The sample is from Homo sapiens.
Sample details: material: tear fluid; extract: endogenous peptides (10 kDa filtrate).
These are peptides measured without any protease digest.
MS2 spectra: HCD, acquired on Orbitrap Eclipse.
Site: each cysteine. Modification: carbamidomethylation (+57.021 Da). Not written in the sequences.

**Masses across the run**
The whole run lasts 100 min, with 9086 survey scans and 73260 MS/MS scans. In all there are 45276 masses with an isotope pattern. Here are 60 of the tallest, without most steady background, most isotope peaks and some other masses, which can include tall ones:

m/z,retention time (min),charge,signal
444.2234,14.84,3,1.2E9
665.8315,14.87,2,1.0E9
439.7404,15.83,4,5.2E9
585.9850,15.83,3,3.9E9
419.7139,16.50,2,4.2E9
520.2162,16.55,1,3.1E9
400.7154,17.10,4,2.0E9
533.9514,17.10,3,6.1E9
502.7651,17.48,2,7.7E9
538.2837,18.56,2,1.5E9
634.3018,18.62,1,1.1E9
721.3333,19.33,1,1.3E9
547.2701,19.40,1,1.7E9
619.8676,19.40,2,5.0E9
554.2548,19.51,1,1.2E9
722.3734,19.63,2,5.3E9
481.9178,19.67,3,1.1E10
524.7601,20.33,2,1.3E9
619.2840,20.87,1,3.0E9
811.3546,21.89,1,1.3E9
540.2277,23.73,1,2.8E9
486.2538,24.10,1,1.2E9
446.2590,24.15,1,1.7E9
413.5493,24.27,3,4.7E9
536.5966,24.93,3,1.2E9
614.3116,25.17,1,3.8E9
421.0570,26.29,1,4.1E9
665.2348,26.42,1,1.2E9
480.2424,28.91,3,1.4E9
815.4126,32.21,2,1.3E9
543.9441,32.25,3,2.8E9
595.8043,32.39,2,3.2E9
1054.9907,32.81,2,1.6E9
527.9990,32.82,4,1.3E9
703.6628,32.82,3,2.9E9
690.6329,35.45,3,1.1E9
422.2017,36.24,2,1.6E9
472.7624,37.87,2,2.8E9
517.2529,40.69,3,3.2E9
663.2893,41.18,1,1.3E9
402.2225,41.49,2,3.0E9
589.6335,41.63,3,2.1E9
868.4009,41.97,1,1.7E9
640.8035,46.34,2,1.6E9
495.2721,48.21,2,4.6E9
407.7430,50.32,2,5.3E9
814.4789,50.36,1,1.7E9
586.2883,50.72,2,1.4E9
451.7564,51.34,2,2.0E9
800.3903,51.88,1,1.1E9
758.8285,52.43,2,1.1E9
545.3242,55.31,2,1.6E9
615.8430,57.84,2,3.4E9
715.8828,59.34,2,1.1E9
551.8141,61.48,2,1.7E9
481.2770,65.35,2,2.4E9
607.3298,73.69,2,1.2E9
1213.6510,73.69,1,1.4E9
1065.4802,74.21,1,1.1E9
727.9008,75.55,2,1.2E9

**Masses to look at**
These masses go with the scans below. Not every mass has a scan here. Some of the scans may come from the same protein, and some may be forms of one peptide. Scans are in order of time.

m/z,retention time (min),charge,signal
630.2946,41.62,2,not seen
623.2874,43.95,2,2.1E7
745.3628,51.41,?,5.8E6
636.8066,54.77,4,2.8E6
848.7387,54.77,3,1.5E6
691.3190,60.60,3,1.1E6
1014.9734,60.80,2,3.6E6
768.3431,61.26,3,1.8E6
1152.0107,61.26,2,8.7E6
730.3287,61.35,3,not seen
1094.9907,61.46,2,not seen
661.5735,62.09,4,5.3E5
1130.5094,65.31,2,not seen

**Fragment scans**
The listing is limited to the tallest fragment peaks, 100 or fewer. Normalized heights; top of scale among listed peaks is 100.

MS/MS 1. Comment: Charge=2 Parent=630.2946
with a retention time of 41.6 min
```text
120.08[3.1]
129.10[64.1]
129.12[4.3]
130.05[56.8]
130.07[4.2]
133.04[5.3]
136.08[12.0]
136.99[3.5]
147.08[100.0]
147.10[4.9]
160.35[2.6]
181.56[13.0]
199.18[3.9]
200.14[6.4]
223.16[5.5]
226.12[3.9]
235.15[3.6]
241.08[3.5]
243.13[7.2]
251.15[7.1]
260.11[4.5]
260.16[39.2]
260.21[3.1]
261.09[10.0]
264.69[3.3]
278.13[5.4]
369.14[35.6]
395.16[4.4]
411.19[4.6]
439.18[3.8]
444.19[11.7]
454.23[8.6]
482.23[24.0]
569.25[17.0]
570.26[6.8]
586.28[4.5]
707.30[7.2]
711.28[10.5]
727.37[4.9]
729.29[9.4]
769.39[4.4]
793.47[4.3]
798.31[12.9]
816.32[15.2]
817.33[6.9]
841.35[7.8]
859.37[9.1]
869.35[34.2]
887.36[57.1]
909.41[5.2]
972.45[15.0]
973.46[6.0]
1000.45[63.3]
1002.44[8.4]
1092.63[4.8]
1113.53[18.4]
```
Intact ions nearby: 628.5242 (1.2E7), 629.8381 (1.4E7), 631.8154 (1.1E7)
What each peak is: 147.08 -> y(1) +Q, 260.16 -> y(2) +L, 369.14 -> b(3) +ACH, 482.23 -> b(4) +L, 569.25 -> b(5) +S, 729.29 -> b(6) +C, 816.32 -> b(7) +S, 887.36 -> b(8) +A, 444.19 -> b(8)²⁺, 1000.45 -> b(9) +L, 1113.53 -> b(10) +L, 130.05 -> y(1)-NH3, 243.13 -> y(2)-NH3, 586.28 -> y(10)-NH3²⁺, 711.28 -> b(6)-H2O, 798.31 -> b(7)-H2O, 869.35 -> b(8)-H2O, 454.23 -> a(4), 972.45 -> a(9), 223.16 -> int. HL-CO, 251.15 -> int. HL, 411.19 -> int. CHL, 133.04 -> imm. C(cam)
Match: ACHLSCSALLQ (0.99)
From: Lysozyme C (LYZ, P61626)

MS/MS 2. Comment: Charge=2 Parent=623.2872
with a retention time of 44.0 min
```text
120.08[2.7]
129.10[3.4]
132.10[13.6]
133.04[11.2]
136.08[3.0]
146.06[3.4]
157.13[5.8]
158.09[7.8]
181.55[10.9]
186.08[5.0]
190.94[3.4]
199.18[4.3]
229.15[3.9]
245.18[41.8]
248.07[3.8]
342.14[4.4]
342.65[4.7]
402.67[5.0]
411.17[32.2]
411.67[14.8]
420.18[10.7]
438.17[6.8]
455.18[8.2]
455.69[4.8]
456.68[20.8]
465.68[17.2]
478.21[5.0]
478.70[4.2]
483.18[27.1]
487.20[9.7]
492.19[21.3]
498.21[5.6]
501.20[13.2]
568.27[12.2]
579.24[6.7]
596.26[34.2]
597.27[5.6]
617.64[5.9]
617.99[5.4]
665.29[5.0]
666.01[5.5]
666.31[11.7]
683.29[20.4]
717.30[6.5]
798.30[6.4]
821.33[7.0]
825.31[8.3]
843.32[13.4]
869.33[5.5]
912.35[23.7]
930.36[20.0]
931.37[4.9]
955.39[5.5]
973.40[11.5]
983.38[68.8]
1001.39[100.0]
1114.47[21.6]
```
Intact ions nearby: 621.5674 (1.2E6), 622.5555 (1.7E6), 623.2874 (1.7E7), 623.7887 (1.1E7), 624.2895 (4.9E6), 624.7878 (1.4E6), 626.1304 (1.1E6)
What each peak is: 132.10 -> y(1) +L, 245.18 -> y(2) +L, 483.18 -> b(4), 596.26 -> b(5) +L, 683.29 -> b(6) +S, 843.32 -> b(7) +C, 930.36 -> b(8) +S, 465.68 -> b(8)²⁺, 1001.39 -> b(9) +A, 501.20 -> b(9)²⁺, 1114.47 -> b(10) +L, 579.24 -> b(5)-NH3, 665.29 -> b(6)-H2O, 825.31 -> b(7)-H2O, 912.35 -> b(8)-H2O, 456.68 -> b(8)-H2O²⁺, 983.38 -> b(9)-H2O, 492.19 -> b(9)-H2O²⁺, 158.09 -> a(2), 568.27 -> a(5), 973.40 -> a(9), 498.21 -> int. CHLS, 133.04 -> imm. C(cam)
Match: NACHLSCSALL (0.99)
From: Lysozyme C (LYZ, P61626)

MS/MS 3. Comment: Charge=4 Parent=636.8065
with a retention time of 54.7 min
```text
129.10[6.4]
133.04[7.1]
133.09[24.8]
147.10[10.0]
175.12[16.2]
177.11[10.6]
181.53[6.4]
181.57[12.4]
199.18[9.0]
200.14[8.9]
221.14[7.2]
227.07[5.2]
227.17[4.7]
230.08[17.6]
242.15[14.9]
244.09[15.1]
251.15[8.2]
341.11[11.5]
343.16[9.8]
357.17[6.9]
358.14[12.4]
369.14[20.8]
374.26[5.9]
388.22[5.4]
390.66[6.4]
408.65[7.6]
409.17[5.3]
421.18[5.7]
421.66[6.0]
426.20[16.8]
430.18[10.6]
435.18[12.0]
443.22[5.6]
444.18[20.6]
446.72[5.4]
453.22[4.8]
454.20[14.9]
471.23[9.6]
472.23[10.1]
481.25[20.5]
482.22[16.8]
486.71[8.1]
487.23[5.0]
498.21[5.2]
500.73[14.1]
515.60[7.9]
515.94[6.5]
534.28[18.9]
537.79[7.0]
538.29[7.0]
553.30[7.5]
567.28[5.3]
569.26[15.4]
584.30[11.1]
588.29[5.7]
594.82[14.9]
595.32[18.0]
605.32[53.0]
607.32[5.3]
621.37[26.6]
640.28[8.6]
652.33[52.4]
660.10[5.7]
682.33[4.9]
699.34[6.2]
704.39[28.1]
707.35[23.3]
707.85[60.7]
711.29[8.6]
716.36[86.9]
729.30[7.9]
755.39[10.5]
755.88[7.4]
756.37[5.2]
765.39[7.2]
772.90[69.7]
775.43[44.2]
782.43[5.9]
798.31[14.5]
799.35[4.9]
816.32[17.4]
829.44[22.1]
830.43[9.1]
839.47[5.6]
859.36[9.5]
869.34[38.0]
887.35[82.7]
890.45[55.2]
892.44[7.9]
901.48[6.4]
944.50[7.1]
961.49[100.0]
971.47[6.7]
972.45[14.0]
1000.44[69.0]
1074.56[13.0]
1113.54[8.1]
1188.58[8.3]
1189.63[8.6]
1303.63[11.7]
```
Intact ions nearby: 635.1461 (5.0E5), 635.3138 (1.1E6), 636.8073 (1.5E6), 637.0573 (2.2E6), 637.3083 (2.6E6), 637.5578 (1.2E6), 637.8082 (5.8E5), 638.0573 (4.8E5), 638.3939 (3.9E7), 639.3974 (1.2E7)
Against scan 1, the neutral mass is about 1284.62 Da heavier. Recurring here: that scan's b(3), b(4), b(5), b(7), b(8), b(8)²⁺, b(9) and b(10).
What each peak is: 175.12 -> y(1) +R, 374.26 -> y(3) +AK, 534.28 -> y(4) +C, 605.32 -> y(5) +A, 704.39 -> y(6) +V, 775.43 -> y(7) +A, 388.22 -> y(7)²⁺, 890.45 -> y(8) +D, 961.49 -> y(9) +A, 481.25 -> y(9)²⁺, 1074.56 -> y(10) +I, 537.79 -> y(10)²⁺, 594.82 -> y(11)²⁺ +N, 1303.63 -> y(12) +D, 652.33 -> y(12)²⁺, 716.36 -> y(13)²⁺ +Q, 772.90 -> y(14)²⁺ +L, 515.60 -> y(14)³⁺, 829.44 -> y(15)²⁺ +L, 553.30 -> y(15)³⁺, 369.14 -> b(3) +ACH, 482.22 -> b(4) +L, 569.26 -> b(5) +S, 816.32 -> b(7) +CS, 408.65 -> b(7)²⁺, 887.35 -> b(8) +A, 444.18 -> b(8)²⁺, 1000.44 -> b(9) +L, 500.73 -> b(9)²⁺, 1113.54 -> b(10) +L, 588.29 -> y(5)-NH3, 707.35 -> y(13)-H2O²⁺, 707.85 -> y(13)-NH3²⁺, 798.31 -> b(7)-H2O, 869.34 -> b(8)-H2O, 435.18 -> b(8)-H2O²⁺, 859.36 -> a(8), 972.45 -> a(9), 200.14 -> int. AK, 230.08 -> int. DN, 242.15 -> int. LQ, 244.09 -> int. QD, 251.15 -> int. HL, 343.16 -> int. DNI, 358.14 -> int. QDN, 133.04 -> imm. C(cam), 538.29 -> y(10)²⁺ 13C, 595.32 -> y(11)²⁺ 13C
Match: ACHLSCSALLQDNIADAVACAKR (0.99)
From: Lysozyme C (LYZ, P61626)

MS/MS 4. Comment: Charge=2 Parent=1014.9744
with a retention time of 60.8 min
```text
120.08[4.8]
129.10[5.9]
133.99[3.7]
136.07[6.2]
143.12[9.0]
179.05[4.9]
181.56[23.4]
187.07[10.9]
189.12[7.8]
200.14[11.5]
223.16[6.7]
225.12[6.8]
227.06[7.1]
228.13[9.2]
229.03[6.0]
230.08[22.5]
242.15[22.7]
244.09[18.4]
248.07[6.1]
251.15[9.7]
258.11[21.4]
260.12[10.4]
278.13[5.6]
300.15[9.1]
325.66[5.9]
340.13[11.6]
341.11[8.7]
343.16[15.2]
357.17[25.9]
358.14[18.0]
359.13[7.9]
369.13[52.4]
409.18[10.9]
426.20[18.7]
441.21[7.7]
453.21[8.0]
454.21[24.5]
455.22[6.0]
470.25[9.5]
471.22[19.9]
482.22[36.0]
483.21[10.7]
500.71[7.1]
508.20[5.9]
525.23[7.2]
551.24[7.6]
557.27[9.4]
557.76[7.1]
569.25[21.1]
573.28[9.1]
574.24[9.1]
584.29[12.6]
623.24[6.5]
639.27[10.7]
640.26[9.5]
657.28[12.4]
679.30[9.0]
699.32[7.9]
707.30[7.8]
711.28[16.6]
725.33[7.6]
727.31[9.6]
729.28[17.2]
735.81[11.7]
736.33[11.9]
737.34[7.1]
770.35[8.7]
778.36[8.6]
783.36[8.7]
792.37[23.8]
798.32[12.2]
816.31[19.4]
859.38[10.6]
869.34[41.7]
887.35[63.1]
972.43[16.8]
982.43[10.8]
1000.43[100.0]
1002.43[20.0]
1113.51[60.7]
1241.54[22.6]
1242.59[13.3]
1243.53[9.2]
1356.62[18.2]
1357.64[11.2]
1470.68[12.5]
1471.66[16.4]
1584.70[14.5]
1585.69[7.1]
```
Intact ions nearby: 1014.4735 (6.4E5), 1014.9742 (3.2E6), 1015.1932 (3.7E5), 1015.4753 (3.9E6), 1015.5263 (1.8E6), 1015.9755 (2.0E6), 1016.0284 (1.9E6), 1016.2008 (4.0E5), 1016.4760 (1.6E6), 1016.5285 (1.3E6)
Compared with scan 3, the neutral mass is about 515.26 Da lighter. Recurring here: scan 3's b(3), b(4), b(5), b(7), b(8) and b(9). Moved by the same mass: scan 3's y(6) to 189.12 (y(2) here).
What each peak is: 189.12 -> y(2) +VA, 369.13 -> b(3) +ACH, 482.22 -> b(4) +L, 569.25 -> b(5) +S, 729.28 -> b(6) +C, 816.31 -> b(7) +S, 887.35 -> b(8) +A, 1000.43 -> b(9) +L, 500.71 -> b(9)²⁺, 1113.51 -> b(10) +L, 557.27 -> b(10)²⁺, 1356.62 -> b(12) +QD, 792.37 -> b(14)²⁺ +NI, 242.15 -> y(3)-H2O, 357.17 -> y(4)-H2O, 551.24 -> b(5)-H2O, 711.28 -> b(6)-H2O, 869.34 -> b(8)-H2O, 982.43 -> b(9)-H2O, 727.31 -> b(13)-NH3²⁺, 783.36 -> b(14)-H2O²⁺, 972.43 -> a(9), 187.07 -> int. AD, 200.14 -> int. NI-CO, 223.16 -> int. HL-CO, 228.13 -> int. NI, 230.08 -> int. DN, 244.09 -> int. QD, 251.15 -> int. HL, 258.11 -> int. ADA, 300.15 -> int. IAD
Match: ACHLSCSALLQDNIADAVA (0.99)
From: Lysozyme C (LYZ, P61626)

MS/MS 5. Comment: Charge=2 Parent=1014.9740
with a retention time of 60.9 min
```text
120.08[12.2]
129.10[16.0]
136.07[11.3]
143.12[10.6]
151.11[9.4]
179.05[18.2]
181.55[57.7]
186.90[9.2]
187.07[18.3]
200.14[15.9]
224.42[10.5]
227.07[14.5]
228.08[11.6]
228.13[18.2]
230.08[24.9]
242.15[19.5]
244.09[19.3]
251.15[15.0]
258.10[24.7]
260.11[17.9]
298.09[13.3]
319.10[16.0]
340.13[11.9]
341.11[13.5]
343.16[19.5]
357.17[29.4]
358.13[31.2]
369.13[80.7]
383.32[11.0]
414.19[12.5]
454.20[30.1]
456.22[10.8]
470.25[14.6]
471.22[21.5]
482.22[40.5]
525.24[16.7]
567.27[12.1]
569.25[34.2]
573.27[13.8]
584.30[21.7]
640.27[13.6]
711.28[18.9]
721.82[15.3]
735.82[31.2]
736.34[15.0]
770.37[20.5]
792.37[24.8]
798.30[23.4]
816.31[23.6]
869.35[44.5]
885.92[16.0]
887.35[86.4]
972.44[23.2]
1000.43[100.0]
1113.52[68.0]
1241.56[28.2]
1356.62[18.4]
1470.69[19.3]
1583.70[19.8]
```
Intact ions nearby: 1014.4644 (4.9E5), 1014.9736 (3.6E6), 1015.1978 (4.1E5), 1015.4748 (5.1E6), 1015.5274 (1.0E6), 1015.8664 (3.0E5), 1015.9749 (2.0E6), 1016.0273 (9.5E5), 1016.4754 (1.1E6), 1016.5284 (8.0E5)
The same precursor as scan 4 and at about the same time. Shared peaks include that scan's b(4), b(5), b(7), b(8), b(9), b(10), b(12) and b(14)²⁺.
What each peak is: 369.13 -> b(3) +ACH, 482.22 -> b(4) +L, 569.25 -> b(5) +S, 816.31 -> b(7) +CS, 887.35 -> b(8) +A, 1000.43 -> b(9) +L, 1113.52 -> b(10) +L, 1241.56 -> b(11) +Q, 1356.62 -> b(12) +D, 735.82 -> b(13)²⁺ +N, 792.37 -> b(14)²⁺ +I, 242.15 -> y(3)-H2O, 357.17 -> y(4)-H2O, 770.37 -> y(8)-H2O, 711.28 -> b(6)-H2O, 798.30 -> b(7)-H2O, 869.35 -> b(8)-H2O, 972.44 -> a(9), 187.07 -> int. AD, 200.14 -> int. NI-CO, 228.13 -> int. NI, 230.08 -> int. DN, 244.09 -> int. QD, 251.15 -> int. HL, 343.16 -> int. DNI
Match: ACHLSCSALLQDNIADAVA (0.99)
From: Lysozyme C (LYZ, P61626)

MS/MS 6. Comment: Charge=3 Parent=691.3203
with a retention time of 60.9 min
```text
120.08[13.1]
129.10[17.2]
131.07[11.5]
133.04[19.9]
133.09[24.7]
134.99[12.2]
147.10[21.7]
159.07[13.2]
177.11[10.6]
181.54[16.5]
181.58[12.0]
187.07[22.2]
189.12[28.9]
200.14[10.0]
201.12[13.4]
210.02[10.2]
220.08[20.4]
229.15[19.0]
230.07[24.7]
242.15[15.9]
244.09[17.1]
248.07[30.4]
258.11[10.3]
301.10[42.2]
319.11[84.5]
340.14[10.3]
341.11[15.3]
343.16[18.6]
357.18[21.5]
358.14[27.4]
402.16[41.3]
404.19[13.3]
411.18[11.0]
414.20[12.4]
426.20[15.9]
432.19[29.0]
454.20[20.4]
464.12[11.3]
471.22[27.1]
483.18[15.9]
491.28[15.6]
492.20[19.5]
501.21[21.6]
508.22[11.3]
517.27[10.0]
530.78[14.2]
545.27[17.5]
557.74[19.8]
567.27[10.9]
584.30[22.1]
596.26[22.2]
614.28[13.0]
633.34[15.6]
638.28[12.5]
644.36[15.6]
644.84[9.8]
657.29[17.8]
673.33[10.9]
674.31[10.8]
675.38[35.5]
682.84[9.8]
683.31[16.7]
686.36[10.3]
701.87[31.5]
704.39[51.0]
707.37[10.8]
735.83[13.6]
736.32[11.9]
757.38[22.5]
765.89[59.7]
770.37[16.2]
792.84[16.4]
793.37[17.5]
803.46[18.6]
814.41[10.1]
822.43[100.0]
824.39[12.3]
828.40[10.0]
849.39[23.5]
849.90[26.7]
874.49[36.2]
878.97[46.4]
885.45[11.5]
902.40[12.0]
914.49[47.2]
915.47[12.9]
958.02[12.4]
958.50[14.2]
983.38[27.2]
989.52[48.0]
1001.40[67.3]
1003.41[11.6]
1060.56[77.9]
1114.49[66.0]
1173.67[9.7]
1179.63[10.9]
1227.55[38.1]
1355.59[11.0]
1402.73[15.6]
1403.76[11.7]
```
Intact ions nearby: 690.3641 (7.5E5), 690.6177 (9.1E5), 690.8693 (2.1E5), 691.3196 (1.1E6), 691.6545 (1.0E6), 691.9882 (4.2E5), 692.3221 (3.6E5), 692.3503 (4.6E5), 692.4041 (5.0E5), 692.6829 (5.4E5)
Compared with scan 2, this peptide measures about 826.38 Da heavier. Recurring here: scan 2's b(4), b(5), b(9), b(9)²⁺ and b(10). Shifted by that mass: scan 2's y(1) to 958.50 (y(9) here).
What each peak is: 189.12 -> y(2) +AV, 958.50 -> y(9), 483.18 -> b(4), 596.26 -> b(5) +L, 1001.40 -> b(9), 501.21 -> b(9)²⁺, 1114.49 -> b(10) +L, 557.74 -> b(10)²⁺, 1227.55 -> b(11) +L, 614.28 -> b(11)²⁺, 735.83 -> b(13)²⁺ +QD, 792.84 -> b(14)²⁺ +N, 849.39 -> b(15)²⁺ +I, 357.18 -> y(4)-H2O, 584.30 -> y(6)-H2O, 983.38 -> b(9)-H2O, 492.20 -> b(9)-H2O²⁺, 258.11 -> int. ADA, 301.10 -> int. CSA-H2O, 319.11 -> int. CSA, 343.16 -> int. DNI, 432.19 -> int. CSAL, 471.22 -> int. LQDN, 133.04 -> imm. C(cam)
Match: NACHLSCSALLQDNIADAV (0.99)
From: Lysozyme C (LYZ, P61626)

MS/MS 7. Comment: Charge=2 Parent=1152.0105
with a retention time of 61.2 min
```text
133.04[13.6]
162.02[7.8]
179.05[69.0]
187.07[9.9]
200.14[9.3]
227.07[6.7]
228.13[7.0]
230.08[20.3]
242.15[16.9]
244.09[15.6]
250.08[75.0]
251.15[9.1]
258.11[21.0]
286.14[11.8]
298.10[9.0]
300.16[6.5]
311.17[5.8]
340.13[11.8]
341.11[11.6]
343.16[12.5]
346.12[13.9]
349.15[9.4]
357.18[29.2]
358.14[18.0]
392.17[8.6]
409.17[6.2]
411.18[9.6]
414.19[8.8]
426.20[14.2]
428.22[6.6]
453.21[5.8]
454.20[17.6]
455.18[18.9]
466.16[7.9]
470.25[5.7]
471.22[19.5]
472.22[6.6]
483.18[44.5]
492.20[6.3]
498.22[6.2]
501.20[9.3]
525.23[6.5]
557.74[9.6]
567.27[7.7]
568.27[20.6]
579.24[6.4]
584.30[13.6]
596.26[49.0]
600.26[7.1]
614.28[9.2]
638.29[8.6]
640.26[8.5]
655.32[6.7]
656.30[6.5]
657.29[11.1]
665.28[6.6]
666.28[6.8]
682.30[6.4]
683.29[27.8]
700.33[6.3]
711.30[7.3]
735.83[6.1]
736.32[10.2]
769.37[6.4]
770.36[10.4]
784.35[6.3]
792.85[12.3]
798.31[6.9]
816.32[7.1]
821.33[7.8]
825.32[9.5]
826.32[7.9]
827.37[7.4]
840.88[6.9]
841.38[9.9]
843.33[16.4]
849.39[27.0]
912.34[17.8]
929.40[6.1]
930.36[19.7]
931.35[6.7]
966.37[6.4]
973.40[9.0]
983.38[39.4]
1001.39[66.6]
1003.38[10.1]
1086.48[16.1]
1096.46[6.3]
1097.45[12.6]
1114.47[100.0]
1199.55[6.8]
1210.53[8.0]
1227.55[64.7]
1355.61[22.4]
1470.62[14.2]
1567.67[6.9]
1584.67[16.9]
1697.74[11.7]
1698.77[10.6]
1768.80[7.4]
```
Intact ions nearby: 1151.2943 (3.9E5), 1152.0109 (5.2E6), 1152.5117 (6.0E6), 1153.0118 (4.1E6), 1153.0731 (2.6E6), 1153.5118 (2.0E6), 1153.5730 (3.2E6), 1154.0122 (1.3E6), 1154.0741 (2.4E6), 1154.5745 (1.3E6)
Against scan 6, the neutral mass is about 231.07 Da heavier. Shared peaks include scan 6's b(9), b(10), b(10)²⁺, b(11), b(11)²⁺, b(13)²⁺, b(14)²⁺ and b(15)²⁺.
What each peak is: 179.05 -> y(1) +C, 250.08 -> y(2) +A, 349.15 -> y(3) +V, 346.12 -> b(3) +NAC, 483.18 -> b(4) +H, 596.26 -> b(5) +L, 683.29 -> b(6) +S, 843.33 -> b(7) +C, 930.36 -> b(8) +S, 1001.39 -> b(9) +A, 1114.47 -> b(10) +L, 557.74 -> b(10)²⁺, 1227.55 -> b(11) +L, 614.28 -> b(11)²⁺, 1355.61 -> b(12) +Q, 1470.62 -> b(13) +D, 735.83 -> b(13)²⁺, 1584.67 -> b(14) +N, 792.85 -> b(14)²⁺, 849.39 -> b(15)²⁺ +I, 1768.80 -> b(16) +A, 1086.48 -> y(20)-NH3²⁺, 579.24 -> b(5)-NH3, 665.28 -> b(6)-H2O, 666.28 -> b(6)-NH3, 825.32 -> b(7)-H2O, 912.34 -> b(8)-H2O, 983.38 -> b(9)-H2O, 1096.46 -> b(10)-H2O, 1097.45 -> b(10)-NH3, 1210.53 -> b(11)-NH3, 1567.67 -> b(14)-NH3, 784.35 -> b(14)-NH3²⁺, 840.88 -> b(15)-NH3²⁺, 455.18 -> a(4), 568.27 -> a(5), 187.07 -> int. AD, 200.14 -> int. NI-CO, 228.13 -> int. NI, 230.08 -> int. DN, 242.15 -> int. LQ, 244.09 -> int. QD, 251.15 -> int. HL, 258.11 -> int. ADA, 286.14 -> int. DAV, 298.10 -> int. CH, 343.16 -> int. DNI, 357.18 -> int. LQD, 411.18 -> int. CHL, 414.19 -> int. DNIA, 471.22 -> int. LQDN, 133.04 -> imm. C(cam), 736.32 -> b(13)²⁺ 13C, 841.38 -> b(15)-NH3²⁺ 13C
Match: NACHLSCSALLQDNIADAVAC (0.99)
From: Lysozyme C (LYZ, P61626)

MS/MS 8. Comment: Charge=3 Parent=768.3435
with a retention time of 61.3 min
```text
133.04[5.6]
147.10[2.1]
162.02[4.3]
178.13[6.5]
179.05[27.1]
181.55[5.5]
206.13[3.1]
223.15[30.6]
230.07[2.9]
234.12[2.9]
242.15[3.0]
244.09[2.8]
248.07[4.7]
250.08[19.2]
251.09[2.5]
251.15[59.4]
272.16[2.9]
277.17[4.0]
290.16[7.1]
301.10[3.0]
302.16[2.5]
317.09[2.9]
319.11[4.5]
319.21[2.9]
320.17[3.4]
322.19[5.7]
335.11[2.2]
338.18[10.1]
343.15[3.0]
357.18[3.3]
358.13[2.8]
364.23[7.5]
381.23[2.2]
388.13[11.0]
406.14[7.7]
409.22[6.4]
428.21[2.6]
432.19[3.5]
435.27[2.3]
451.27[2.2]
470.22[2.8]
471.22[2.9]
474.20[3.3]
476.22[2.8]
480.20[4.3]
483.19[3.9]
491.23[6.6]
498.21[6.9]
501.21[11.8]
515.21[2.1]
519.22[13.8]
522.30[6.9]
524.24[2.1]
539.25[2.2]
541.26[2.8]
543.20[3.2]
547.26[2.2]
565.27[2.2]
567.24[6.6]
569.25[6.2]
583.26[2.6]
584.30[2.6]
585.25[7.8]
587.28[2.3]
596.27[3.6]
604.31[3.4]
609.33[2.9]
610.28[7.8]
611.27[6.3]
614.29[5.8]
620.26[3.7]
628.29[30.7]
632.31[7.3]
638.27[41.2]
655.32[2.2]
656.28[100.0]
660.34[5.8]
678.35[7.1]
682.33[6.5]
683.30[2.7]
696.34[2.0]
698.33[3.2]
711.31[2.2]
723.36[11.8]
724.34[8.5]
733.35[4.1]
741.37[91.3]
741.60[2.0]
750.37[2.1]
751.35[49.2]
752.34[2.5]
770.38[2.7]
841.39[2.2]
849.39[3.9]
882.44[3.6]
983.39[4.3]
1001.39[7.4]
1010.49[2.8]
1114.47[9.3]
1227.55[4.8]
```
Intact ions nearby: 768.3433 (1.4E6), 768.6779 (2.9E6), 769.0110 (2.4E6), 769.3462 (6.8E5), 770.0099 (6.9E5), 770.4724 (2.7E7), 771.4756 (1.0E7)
Same neutral mass as scan 7, in a different charge state and at about the same time. The peaks in common include scan 7's b(5), b(6), b(9), b(10), b(11), b(15)²⁺, y(1) and y(2).
What each peak is: 179.05 -> y(1) +C, 250.08 -> y(2) +A, 596.27 -> b(5), 683.30 -> b(6) +S, 1001.39 -> b(9) +CSA, 1114.47 -> b(10) +L, 1227.55 -> b(11) +L, 614.29 -> b(11)²⁺, 849.39 -> b(15)²⁺, 983.39 -> b(9)-H2O, 133.04 -> imm. C(cam)
Match: NACHLSCSALLQDNIADAVAC (0.90)
From: Lysozyme C (LYZ, P61626)

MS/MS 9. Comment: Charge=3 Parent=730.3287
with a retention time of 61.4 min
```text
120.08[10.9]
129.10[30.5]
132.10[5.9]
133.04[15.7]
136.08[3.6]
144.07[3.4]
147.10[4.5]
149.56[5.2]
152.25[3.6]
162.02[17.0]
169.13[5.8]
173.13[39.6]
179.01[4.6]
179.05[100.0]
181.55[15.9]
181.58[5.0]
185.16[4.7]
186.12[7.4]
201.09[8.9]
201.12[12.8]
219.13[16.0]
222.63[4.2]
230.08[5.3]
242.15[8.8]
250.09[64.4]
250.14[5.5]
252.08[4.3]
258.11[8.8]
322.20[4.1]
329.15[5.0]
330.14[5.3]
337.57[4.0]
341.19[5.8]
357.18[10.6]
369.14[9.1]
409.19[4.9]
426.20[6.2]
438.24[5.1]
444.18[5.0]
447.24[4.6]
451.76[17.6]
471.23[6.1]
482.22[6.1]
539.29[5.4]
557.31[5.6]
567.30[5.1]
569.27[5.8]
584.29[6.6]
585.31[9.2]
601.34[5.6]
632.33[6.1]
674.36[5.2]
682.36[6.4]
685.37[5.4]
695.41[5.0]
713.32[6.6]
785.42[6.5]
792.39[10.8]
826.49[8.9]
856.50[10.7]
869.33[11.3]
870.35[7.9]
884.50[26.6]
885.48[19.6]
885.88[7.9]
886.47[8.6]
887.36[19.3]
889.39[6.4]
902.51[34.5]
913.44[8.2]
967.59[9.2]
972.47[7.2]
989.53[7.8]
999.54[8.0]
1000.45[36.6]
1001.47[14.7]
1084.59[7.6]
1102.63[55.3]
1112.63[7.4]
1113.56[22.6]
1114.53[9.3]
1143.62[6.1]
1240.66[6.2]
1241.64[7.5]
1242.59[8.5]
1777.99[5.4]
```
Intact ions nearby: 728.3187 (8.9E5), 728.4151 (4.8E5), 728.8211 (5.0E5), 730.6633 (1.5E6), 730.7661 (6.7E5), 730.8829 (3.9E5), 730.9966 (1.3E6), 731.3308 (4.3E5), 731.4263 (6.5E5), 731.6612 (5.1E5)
Against scan 7, the neutral mass is about 114.04 Da lighter. Recurring here: scan 7's y(1) and y(2). Moved by the same mass, divided by the ion's charge: that scan's b(4) to 369.14 (b(3) here), b(5) to 482.22 (b(4) here), b(9) to 887.36 (b(8) here), b(10) to 1000.45 (b(9) here), b(15)²⁺ to 792.39 (b(14)²⁺ here).
What each peak is: 179.05 -> y(1) +C, 250.09 -> y(2) +A, 369.14 -> b(3) +ACH, 482.22 -> b(4) +L, 887.36 -> b(8), 444.18 -> b(8)²⁺, 1000.45 -> b(9) +L, 792.39 -> b(14)²⁺
Match: ACHLSCSALLQDNIADAVAC (0.90)
From: Lysozyme C (LYZ, P61626)

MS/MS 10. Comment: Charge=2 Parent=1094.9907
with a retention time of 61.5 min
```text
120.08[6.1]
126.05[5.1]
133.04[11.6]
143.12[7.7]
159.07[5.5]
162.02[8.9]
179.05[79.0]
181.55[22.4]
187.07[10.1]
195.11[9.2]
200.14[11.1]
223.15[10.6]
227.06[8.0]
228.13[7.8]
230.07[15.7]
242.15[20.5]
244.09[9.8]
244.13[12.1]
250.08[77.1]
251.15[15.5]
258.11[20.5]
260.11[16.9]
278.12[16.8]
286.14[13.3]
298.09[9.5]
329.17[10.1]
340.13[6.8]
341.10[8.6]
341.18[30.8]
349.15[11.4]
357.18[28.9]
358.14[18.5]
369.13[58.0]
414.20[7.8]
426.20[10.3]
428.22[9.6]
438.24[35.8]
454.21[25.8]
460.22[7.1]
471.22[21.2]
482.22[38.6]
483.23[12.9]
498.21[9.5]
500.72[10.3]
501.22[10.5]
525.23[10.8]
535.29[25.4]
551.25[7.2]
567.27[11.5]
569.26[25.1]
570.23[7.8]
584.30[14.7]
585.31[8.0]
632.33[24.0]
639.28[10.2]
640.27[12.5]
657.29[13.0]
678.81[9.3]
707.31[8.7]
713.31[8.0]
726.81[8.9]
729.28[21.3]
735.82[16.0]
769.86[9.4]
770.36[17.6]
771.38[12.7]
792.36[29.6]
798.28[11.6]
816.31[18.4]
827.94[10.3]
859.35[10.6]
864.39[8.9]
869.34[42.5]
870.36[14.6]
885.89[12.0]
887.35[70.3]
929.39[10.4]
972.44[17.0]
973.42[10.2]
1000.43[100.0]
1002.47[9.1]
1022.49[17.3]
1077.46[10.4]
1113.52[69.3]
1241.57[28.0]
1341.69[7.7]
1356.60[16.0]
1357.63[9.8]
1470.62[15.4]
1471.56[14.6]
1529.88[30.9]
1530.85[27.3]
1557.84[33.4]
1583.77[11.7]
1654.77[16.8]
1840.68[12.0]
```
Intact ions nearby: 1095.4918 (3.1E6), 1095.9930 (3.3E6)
Same neutral mass as scan 9, at another charge and at about the same time. The peaks in common include that scan's b(3), b(4), b(8), b(9), y(1) and y(2).
What each peak is: 179.05 -> y(1) +C, 250.08 -> y(2) +A, 349.15 -> y(3) +V, 369.13 -> b(3) +ACH, 482.22 -> b(4) +L, 569.26 -> b(5) +S, 729.28 -> b(6) +C, 816.31 -> b(7) +S, 887.35 -> b(8) +A, 1000.43 -> b(9) +L, 1113.52 -> b(10) +L, 1241.57 -> b(11) +Q, 1356.60 -> b(12) +D, 678.81 -> b(12)²⁺, 735.82 -> b(13)²⁺ +N, 792.36 -> b(14)²⁺ +I, 1654.77 -> b(15) +A, 869.34 -> b(8)-H2O, 726.81 -> b(13)-H2O²⁺, 972.44 -> a(9), 200.14 -> int. NI-CO, 223.15 -> int. HL-CO, 228.13 -> int. NI, 242.15 -> int. LQ, 251.15 -> int. HL, 258.11 -> int. ADA, 286.14 -> int. DAV, 357.18 -> int. LQD, 358.14 -> int. QDN, 414.20 -> int. DNIA, 498.21 -> int. CHLS, 133.04 -> imm. C(cam)
Match: ACHLSCSALLQDNIADAVAC (0.99)
From: Lysozyme C (LYZ, P61626)

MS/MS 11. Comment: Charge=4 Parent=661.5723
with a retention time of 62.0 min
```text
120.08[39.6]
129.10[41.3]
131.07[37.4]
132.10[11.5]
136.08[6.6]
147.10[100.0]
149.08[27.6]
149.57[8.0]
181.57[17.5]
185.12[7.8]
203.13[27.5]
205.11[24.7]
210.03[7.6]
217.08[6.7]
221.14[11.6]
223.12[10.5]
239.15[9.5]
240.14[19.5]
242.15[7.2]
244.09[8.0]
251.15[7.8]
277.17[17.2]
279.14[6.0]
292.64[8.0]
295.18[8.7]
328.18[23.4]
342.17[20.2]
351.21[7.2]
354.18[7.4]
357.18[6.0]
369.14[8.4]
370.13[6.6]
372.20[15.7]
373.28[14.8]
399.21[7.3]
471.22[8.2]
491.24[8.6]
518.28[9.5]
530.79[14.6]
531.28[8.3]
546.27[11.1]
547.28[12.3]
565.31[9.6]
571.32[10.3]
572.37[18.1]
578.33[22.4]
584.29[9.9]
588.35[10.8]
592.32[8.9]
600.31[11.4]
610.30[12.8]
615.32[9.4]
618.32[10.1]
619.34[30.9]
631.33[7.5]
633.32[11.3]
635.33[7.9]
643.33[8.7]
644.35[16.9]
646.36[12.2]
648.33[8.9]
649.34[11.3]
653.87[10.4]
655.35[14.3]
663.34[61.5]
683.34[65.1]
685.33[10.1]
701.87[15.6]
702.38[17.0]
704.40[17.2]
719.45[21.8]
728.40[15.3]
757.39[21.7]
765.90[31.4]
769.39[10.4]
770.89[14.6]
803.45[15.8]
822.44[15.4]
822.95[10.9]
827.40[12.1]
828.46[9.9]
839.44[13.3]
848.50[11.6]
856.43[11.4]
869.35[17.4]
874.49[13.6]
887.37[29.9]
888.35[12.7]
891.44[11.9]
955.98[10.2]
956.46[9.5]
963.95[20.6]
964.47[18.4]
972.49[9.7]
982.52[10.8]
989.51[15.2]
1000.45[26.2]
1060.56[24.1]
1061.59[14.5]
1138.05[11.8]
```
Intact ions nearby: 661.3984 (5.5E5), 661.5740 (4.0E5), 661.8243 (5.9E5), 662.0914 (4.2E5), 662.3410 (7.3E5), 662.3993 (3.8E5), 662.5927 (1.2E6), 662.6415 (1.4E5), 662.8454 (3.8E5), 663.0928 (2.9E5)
Relative to scan 3, this peptide measures about 99.06 Da heavier. Shared peaks include scan 3's b(3), b(8) and b(9). Shifted by that mass: scan 3's y(5) to 704.40 (y(6) here), y(6) to 803.45 (y(7) here), y(7) to 874.49 (y(8) here), y(8) to 989.51 (y(9) here), y(9) to 1060.56 (y(10) here).
What each peak is: 704.40 -> y(6), 803.45 -> y(7) +V, 874.49 -> y(8) +A, 989.51 -> y(9) +D, 1060.56 -> y(10) +A, 530.79 -> y(10)²⁺, 354.18 -> y(10)³⁺, 644.35 -> y(12)²⁺ +NI, 701.87 -> y(13)²⁺ +D, 765.90 -> y(14)²⁺ +Q, 822.44 -> y(15)²⁺ +L, 369.14 -> b(3) +ACH, 887.37 -> b(8), 1000.45 -> b(9) +L, 972.49 -> y(9)-NH3, 578.33 -> y(11)-H2O²⁺, 635.33 -> y(12)-H2O²⁺, 757.39 -> y(14)-NH3²⁺, 869.35 -> b(8)-H2O
Match: ACHLSCSALLQDNIADAVACAKRV (0.90)
From: Lysozyme C (LYZ, P61626)

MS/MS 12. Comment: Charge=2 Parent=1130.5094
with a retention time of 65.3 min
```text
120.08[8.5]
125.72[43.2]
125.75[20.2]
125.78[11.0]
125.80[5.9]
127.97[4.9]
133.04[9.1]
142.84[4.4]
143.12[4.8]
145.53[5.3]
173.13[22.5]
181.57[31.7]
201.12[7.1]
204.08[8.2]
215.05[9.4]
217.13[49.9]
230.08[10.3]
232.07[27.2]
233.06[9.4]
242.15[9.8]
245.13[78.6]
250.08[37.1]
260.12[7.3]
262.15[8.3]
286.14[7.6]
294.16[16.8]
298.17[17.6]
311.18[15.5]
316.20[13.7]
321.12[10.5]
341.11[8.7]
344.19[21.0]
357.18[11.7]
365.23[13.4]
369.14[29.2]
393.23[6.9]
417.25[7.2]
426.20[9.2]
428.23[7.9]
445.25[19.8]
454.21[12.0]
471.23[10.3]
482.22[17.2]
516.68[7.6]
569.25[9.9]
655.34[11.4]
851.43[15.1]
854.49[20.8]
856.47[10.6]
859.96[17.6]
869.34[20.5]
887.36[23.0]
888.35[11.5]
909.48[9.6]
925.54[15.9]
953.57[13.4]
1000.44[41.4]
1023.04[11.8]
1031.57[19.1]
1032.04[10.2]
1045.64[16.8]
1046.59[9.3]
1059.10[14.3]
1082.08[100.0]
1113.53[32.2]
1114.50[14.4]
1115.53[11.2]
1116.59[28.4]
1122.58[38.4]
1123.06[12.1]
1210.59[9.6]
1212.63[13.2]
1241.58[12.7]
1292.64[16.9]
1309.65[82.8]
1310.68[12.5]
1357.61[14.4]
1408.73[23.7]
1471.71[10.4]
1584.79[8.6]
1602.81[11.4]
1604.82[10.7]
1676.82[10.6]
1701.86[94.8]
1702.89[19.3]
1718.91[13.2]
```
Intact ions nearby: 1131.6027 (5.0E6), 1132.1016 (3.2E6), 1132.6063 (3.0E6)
Compared with scan 10, this peptide measures about 71.04 Da heavier. Recurring here: that scan's b(3), b(4), b(5), b(8), b(9), b(10) and b(11). Shifted by that mass: scan 10's y(1) to 250.08 (y(2) here), y(2) to 321.12 (y(3) here).
What each peak is: 250.08 -> y(2) +CA, 321.12 -> y(3) +A, 232.07 -> b(2) +AC, 369.14 -> b(3) +H, 482.22 -> b(4) +L, 569.25 -> b(5) +S, 887.36 -> b(8) +CSA, 1000.44 -> b(9) +L, 1113.53 -> b(10) +L, 1241.58 -> b(11) +Q, 869.34 -> b(8)-H2O, 204.08 -> a(2)
Match: ACHLSCSALLQDNIADAVACA (0.99)
From: Lysozyme C (LYZ, P61626)

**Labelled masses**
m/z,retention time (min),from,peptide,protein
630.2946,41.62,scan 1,ACHLSCSALLQ,LYZ
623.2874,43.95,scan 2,NACHLSCSALL,LYZ
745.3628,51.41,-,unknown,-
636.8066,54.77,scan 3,ACHLSCSALLQDNIADAVACAKR,LYZ
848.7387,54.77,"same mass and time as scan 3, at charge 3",ACHLSCSALLQDNIADAVACAKR,LYZ
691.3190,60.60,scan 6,NACHLSCSALLQDNIADAV,LYZ
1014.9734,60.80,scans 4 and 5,ACHLSCSALLQDNIADAVA,LYZ
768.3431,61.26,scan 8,NACHLSCSALLQDNIADAVAC,LYZ
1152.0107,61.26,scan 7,NACHLSCSALLQDNIADAVAC,LYZ
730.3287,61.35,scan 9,ACHLSCSALLQDNIADAVAC,LYZ
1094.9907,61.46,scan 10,ACHLSCSALLQDNIADAVAC,LYZ
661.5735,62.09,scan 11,ACHLSCSALLQDNIADAVACAKRV,LYZ
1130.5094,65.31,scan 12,ACHLSCSALLQDNIADAVACA,LYZ

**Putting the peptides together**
- Scans 1, 2, 3, 4, 5, 6, 7, 8, 9, 10, 11 and 12: 9 peptides of Lysozyme C (LYZ, P61626). These scans cover residues 93-117 of its 148 residues.